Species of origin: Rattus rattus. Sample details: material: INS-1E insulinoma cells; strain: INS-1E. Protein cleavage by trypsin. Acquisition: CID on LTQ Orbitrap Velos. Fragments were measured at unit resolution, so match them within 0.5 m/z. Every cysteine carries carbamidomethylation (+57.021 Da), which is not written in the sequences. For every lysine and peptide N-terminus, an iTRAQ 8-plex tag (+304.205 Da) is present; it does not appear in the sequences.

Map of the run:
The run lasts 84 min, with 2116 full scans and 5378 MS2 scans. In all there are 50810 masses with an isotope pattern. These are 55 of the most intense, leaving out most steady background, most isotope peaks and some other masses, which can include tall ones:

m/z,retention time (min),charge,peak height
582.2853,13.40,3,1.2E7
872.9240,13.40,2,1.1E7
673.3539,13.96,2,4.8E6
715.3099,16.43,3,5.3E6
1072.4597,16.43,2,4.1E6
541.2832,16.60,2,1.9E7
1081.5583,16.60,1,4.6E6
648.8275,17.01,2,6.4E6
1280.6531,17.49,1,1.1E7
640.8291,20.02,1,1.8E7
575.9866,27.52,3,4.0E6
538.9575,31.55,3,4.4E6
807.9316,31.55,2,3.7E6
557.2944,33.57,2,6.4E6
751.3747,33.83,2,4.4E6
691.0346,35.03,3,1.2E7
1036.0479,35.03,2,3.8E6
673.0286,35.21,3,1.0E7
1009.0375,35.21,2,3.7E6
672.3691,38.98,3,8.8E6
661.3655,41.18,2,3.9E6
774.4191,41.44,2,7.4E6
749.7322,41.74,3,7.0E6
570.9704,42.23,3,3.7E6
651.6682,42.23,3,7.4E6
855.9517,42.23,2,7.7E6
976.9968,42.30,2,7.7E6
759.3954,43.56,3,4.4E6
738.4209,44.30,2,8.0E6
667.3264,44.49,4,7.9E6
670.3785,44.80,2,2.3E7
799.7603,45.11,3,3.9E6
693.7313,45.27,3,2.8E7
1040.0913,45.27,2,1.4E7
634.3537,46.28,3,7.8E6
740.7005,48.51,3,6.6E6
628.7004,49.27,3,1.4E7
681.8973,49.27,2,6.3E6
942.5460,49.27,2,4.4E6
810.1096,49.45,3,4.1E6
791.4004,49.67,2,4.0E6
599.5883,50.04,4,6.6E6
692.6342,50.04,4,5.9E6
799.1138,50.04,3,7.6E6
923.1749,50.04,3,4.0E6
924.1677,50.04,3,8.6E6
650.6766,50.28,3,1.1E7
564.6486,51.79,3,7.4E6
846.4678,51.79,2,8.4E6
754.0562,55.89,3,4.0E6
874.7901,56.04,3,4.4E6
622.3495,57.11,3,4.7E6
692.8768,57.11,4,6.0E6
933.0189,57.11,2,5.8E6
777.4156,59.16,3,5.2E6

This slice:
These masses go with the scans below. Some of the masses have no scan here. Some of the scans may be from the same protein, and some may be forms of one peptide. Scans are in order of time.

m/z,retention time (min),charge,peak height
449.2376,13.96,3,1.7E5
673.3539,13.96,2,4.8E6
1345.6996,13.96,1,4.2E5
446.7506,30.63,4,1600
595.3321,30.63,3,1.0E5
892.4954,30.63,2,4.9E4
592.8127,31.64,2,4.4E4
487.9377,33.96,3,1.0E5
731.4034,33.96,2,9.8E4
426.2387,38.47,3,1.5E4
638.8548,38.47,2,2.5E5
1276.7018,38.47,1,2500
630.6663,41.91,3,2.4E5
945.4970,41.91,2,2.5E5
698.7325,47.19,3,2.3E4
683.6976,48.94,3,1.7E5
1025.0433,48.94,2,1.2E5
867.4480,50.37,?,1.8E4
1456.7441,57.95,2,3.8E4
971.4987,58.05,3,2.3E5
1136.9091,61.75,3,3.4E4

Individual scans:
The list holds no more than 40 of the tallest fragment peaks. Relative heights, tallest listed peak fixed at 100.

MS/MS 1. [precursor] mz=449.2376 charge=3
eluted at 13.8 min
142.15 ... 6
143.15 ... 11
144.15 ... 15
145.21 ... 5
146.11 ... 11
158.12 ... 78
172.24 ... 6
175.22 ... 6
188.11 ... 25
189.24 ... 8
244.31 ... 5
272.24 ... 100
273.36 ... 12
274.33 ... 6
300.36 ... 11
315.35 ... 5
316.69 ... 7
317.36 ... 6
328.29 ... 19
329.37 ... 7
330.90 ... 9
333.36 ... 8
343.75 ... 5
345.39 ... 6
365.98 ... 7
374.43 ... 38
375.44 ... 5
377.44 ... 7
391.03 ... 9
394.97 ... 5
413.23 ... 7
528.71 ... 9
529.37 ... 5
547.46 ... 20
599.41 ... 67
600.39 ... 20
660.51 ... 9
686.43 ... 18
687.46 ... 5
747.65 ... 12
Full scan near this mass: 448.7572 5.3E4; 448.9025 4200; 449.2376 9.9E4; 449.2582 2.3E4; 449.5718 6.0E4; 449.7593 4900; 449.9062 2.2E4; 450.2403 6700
Assigned peaks: {"y1": 175.22, "y2": 272.24, "y5": 599.41, "y5++": 300.36, "y6": 686.43, "y6++": 343.75, "b2": 547.46, "b3": 660.51, "b3++": 330.90, "b4": 747.65, "b4++": 374.43, "y5 isotope": 600.39, "y6 isotope": 687.46}
Candidate: QNLSPDDPR
How sure: 95%

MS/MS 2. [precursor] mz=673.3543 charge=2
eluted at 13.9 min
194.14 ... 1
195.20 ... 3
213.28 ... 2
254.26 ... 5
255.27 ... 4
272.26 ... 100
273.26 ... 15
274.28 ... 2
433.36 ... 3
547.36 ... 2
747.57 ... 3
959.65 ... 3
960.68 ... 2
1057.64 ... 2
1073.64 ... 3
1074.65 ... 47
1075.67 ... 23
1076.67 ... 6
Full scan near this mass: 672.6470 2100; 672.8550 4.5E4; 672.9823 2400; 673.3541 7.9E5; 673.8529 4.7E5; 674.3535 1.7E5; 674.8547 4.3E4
The same neutral mass as scan 1, at another charge and at about the same time. Shared peaks include that scan's b2, b4 and y2.
Assigned peaks: {"y2": 272.26, "b1": 433.36, "b2": 547.36, "b4": 747.57, "b6": 959.65, "b7": 1074.65, "y2-H2O": 254.26, "b7-NH3": 1057.64, "b6 isotope": 960.68, "b7 isotope": 1075.67}
Candidate: QNLSPDDPR
How sure: 99%

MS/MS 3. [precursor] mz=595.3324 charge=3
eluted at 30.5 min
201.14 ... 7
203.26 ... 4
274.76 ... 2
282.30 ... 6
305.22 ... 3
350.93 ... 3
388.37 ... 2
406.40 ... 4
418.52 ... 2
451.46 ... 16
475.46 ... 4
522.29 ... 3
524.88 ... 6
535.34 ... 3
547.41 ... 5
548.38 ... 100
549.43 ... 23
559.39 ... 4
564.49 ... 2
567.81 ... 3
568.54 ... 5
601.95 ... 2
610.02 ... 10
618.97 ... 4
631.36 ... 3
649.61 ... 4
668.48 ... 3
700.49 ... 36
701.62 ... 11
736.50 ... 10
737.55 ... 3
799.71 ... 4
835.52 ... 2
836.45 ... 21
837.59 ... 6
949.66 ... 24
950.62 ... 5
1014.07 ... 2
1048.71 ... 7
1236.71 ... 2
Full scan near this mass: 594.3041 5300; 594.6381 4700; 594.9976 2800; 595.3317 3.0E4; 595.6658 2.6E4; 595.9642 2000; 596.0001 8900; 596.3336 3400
Assigned peaks: {"y1": 451.46, "y2": 548.38, "y3": 649.61, "y4": 736.50, "y5": 835.52, "y5++": 418.52, "y8++": 567.81, "b1": 406.40, "b2": 535.34, "b5": 836.45, "b6": 949.66, "b7": 1048.71, "b7++": 524.88, "b9": 1236.71, "b9++": 618.97, "b9-H2O++": 610.02, "y2 isotope": 549.43, "y4 isotope": 737.55, "b5 isotope": 837.59, "b6 isotope": 950.62}
Candidate: TEDGEIVSTPK
How sure: 99%

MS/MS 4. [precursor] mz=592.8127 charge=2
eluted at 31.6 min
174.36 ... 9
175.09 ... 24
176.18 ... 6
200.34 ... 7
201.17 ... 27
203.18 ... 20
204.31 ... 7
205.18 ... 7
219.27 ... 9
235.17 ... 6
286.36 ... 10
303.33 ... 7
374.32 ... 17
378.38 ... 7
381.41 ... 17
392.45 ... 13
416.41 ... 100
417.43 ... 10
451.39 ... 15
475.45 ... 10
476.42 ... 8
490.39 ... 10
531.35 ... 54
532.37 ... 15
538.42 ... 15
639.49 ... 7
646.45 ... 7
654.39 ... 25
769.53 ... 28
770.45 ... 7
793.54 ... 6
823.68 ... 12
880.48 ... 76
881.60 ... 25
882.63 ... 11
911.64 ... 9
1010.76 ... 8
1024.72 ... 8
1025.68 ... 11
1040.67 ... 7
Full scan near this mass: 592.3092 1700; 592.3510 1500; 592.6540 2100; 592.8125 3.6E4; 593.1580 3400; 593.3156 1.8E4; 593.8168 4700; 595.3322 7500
Assigned peaks: {"y1": 175.09, "y2": 303.33, "y3": 416.41, "y4": 531.35, "y5": 646.45, "y6": 793.54, "b1": 392.45, "b3": 654.39, "b4": 769.53, "b6": 1010.76, "y2-NH3": 286.36, "y3 isotope": 417.43, "y4 isotope": 532.37, "b4 isotope": 770.45}
Candidate: SFDDLQR
How sure: 99%

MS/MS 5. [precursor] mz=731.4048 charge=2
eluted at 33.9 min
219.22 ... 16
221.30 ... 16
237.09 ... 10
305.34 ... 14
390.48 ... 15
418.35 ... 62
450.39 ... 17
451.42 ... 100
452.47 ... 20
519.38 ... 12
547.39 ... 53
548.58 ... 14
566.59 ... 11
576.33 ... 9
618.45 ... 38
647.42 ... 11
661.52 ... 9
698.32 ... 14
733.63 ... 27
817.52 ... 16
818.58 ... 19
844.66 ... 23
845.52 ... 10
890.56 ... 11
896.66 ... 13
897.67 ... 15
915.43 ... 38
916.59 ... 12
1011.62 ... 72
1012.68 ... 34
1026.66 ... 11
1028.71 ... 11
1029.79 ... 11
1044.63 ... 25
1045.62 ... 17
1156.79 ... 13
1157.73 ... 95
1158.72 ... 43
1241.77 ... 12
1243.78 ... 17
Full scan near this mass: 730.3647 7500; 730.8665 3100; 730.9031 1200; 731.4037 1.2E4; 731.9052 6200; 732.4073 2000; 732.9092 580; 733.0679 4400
Assigned peaks: {"y1": 451.42, "y2": 566.59, "y4": 844.66, "y5": 915.43, "y6": 1044.63, "b1": 418.35, "b2": 547.39, "b3": 618.45, "b4": 733.63, "b5": 896.66, "b6": 1011.62, "y6-H2O": 1026.66, "a1": 390.48, "a2": 519.38, "y1 isotope": 452.47, "b2 isotope": 548.58, "y4 isotope": 845.52, "y5 isotope": 916.59, "b6 isotope": 1012.68, "y6 isotope": 1045.62}
Candidate: LEADYDK
How sure: 98%

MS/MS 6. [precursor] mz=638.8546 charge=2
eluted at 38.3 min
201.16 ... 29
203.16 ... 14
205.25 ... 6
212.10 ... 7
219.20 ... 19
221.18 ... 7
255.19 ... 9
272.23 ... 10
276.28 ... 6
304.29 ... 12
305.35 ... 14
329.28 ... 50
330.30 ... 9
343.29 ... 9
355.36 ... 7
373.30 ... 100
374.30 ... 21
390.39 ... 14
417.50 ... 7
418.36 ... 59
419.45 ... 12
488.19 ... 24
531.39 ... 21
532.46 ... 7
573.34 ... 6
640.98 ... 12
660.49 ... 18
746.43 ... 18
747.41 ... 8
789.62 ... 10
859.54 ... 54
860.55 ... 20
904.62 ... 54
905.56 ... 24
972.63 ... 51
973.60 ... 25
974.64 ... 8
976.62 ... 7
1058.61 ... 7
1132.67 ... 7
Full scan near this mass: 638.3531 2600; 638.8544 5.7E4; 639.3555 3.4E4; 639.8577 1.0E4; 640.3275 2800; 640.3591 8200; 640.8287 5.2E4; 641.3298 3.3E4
Assigned peaks: {"y2": 272.23, "y3": 373.30, "y4": 488.19, "y6": 746.43, "y7": 859.54, "b1": 418.36, "b2": 531.39, "b3": 660.49, "b4": 789.62, "b5": 904.62, "y2-NH3": 255.19, "y3-H2O": 355.36, "a1": 390.39, "y3 isotope": 374.30, "b1 isotope": 419.45, "b2 isotope": 532.46, "y6 isotope": 747.41, "y7 isotope": 860.55, "b5 isotope": 905.56}
Candidate: LLEEDTPR
How sure: 99%

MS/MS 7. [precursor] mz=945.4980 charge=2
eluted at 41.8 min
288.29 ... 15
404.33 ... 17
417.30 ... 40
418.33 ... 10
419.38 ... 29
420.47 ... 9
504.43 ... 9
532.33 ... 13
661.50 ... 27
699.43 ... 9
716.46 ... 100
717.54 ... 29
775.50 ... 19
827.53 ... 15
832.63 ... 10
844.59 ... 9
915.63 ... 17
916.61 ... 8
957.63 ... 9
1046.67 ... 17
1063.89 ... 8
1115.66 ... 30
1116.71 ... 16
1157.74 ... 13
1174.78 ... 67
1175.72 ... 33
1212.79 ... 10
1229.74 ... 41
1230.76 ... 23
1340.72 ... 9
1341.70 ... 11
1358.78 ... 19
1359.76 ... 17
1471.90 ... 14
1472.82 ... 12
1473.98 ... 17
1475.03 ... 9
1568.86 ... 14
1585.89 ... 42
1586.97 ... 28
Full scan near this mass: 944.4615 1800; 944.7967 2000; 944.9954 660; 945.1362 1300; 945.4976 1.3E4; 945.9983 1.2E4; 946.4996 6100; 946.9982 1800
Assigned peaks: {"y3": 417.30, "y6": 716.46, "y7": 844.59, "y8": 957.63, "y10": 1115.66, "y11": 1229.74, "y13": 1471.90, "b1": 419.38, "b3": 661.50, "b4": 775.50, "b5": 832.63, "b7": 1046.67, "b8": 1174.78, "b11": 1473.98, "b12": 1586.97, "y6-NH3": 699.43, "y7-NH3": 827.53, "y11-NH3": 1212.79, "y12-H2O": 1340.72, "y12-NH3": 1341.70, "b6-H2O": 915.63, "b8-NH3": 1157.74, "b12-H2O": 1568.86, "a2": 504.43, "y4 or b2": 532.33, "y12 or b10": 1358.78, "y3 isotope": 418.33, "b1 isotope": 420.47, "y6 isotope": 717.54, "y10 isotope": 1116.71, "b8 isotope": 1175.72, "y11 isotope": 1230.76, "y13 isotope": 1472.82, "b11 isotope": 1475.03}
Candidate: NLENGTLQPSDLER
How sure: 99%

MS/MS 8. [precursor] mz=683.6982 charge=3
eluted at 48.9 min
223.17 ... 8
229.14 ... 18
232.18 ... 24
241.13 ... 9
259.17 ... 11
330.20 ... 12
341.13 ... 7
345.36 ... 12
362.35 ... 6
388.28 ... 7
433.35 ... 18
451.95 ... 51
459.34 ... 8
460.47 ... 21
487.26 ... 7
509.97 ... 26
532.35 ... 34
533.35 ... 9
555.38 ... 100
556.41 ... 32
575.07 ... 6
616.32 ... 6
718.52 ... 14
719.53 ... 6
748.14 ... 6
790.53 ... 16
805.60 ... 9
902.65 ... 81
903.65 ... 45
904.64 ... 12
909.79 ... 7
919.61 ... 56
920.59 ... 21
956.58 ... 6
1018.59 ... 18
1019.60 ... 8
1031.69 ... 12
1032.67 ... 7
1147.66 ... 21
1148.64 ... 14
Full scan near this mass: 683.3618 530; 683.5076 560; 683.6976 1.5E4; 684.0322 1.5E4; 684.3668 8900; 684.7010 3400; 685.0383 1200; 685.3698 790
Assigned peaks: {"y2": 232.18, "y3": 345.36, "y5": 555.38, "y6": 718.52, "y7": 805.60, "y8": 902.65, "y8++": 451.95, "y9": 1031.69, "b1": 362.35, "b2": 433.35, "b3": 532.35, "b5": 790.53, "b6": 919.61, "b6++": 460.47, "b7": 1018.59, "b7++": 509.97, "b8": 1147.66, "b11++": 748.14, "b14++": 909.79, "b3 isotope": 533.35, "y5 isotope": 556.41, "y6 isotope": 719.53, "y8 isotope": 903.65, "b6 isotope": 920.59, "b7 isotope": 1019.60, "y9 isotope": 1032.67, "b8 isotope": 1148.64}
Candidate: GAVEEEVEPSYPILGR
How sure: 99%

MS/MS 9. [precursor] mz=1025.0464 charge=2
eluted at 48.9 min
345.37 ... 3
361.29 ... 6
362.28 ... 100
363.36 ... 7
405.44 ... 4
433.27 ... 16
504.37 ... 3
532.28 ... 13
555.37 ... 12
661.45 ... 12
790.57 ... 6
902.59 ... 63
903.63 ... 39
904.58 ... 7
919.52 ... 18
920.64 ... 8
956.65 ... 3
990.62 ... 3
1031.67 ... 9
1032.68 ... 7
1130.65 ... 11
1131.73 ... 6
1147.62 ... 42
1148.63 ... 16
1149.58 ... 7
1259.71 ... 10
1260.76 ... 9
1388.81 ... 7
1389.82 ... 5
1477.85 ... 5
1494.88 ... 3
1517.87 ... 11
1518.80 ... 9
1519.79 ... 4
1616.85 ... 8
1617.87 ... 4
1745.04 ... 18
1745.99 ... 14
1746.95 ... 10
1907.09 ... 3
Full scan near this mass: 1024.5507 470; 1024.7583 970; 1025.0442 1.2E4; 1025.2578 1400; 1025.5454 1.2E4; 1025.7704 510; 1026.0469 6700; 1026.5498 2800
The same neutral mass as scan 8, at another charge and at about the same time. Shared peaks include that scan's b3, b5, b6, b8, y3, y5, y8 and y9.
Assigned peaks: {"y3": 345.37, "y5": 555.37, "y8": 902.59, "y9": 1031.67, "y10": 1130.65, "y11": 1259.71, "y12": 1388.81, "y13": 1517.87, "y14": 1616.85, "b1": 362.28, "b2": 433.27, "b3": 532.28, "b4": 661.45, "b5": 790.57, "b6": 919.52, "b8": 1147.62, "b11": 1494.88, "a2": 405.44, "a3": 504.37, "a7": 990.62, "b1 isotope": 363.36, "y8 isotope": 903.63, "b6 isotope": 920.64, "y9 isotope": 1032.68, "y10 isotope": 1131.73, "b8 isotope": 1148.63, "y11 isotope": 1260.76, "y12 isotope": 1389.82, "y13 isotope": 1518.80, "y14 isotope": 1617.87}
Candidate: GAVEEEVEPSYPILGR
How sure: 99%

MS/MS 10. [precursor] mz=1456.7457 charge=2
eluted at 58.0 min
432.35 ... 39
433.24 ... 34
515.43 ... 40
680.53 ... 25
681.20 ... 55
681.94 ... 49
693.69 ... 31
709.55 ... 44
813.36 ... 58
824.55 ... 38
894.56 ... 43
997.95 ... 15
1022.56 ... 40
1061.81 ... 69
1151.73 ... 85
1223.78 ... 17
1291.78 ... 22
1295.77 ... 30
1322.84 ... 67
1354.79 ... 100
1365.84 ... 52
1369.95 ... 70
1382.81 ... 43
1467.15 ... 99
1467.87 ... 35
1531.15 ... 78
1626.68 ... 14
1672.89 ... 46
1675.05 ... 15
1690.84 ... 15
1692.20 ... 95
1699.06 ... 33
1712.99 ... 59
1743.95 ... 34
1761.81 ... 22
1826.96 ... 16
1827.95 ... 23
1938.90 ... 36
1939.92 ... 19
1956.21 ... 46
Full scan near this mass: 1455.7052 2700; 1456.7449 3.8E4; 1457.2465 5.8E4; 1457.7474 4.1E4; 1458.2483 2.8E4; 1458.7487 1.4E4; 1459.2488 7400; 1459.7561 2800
Assigned peaks: {"y4": 515.43, "y7": 813.36, "y9": 1061.81, "y14": 1531.15, "y15": 1690.84, "y16": 1761.81, "b4": 709.55, "b7": 1022.56, "b8": 1151.73, "b10": 1382.81, "a10": 1354.79}
Candidate: GAIYLAEEACPGISDTM[+15.9949]VAQLVQR
How sure: 90%

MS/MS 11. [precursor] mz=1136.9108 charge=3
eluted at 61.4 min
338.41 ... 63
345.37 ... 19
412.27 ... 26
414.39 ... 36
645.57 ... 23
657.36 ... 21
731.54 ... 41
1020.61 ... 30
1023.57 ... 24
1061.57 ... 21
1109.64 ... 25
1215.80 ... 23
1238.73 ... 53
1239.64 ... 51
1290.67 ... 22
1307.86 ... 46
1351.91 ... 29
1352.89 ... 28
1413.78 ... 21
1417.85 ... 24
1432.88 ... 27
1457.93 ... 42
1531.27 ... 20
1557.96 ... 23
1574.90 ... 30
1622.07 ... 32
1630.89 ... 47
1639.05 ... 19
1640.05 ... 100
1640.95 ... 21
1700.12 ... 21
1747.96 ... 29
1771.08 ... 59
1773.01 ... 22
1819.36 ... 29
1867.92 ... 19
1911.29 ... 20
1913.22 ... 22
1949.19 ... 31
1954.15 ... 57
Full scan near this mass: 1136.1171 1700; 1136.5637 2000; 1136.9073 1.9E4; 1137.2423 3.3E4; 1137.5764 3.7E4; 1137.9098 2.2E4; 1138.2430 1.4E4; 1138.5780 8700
Assigned peaks: {"y3": 345.37, "y7": 731.54, "y12++": 645.57, "y14": 1457.93, "y17": 1771.08, "b9": 1238.73, "b10": 1351.91, "b13": 1639.05, "y20-H2O++": 1020.61, "b9 isotope": 1239.64, "b10 isotope": 1352.89}
Candidate: MGVEAVM[+31.9898]ALLEGTPDTPACVVSLSGNQAVR
How sure: 20%
Alternatives: M[+31.9898]GVEAVMALLEGTPDTPACVVSLSGNQAVR [20%]
The peaks do not settle the modification site.

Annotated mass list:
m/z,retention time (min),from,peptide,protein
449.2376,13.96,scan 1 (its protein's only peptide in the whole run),QNLSPDDPR,Cst6 (rests on one peptide)
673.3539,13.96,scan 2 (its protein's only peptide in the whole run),QNLSPDDPR,Cst6 (rests on one peptide)
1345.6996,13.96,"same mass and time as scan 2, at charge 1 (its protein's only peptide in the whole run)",QNLSPDDPR,Cst6 (rests on one peptide)
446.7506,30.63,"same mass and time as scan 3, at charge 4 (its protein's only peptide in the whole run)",TEDGEIVSTPK,Nup160 (rests on one peptide)
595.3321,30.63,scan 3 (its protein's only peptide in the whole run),TEDGEIVSTPK,Nup160 (rests on one peptide)
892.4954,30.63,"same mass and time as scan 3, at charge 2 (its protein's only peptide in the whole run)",TEDGEIVSTPK,Nup160 (rests on one peptide)
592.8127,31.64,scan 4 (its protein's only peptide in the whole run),SFDDLQR,Pdgfb (rests on one peptide)
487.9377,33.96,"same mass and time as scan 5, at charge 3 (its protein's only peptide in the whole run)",LEADYDK,Upf1 (rests on one peptide)
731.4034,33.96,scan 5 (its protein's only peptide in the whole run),LEADYDK,Upf1 (rests on one peptide)
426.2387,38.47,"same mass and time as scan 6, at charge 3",LLEEDTPR,Svil
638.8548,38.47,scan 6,LLEEDTPR,Svil
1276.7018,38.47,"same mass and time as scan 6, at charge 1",LLEEDTPR,Svil
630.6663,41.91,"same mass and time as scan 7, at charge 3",NLENGTLQPSDLER,Stk24
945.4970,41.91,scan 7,NLENGTLQPSDLER,Stk24
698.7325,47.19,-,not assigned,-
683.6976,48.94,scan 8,GAVEEEVEPSYPILGR,Svil
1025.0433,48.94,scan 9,GAVEEEVEPSYPILGR,Svil
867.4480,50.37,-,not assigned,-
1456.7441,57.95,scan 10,GAIYLAEEACPGISDTM[+15.9949]VAQLVQR,Stk24
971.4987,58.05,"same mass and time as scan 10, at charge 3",GAIYLAEEACPGISDTM[+15.9949]VAQLVQR,Stk24
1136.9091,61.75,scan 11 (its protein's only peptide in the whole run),MGVEAVM[+31.9898]ALLEGTPDTPACVVSLSGNQAVR (only a guess),"Pfkm, if the peptide is right (rests on one peptide)"

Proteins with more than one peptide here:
- Scans 6, 8 and 9: 2 peptides of Supervillin (Svil, A0A8I6GFU3, Rattus norvegicus). These scans cover residues 121-128 and 1008-1023 of its 2252 residues.
- Scans 7 and 10: 2 peptides of Serine/threonine-protein kinase 24 (Stk24, B0LT89, Rattus norvegicus). These scans cover residues 336-349 and 394-417 of its 431 residues.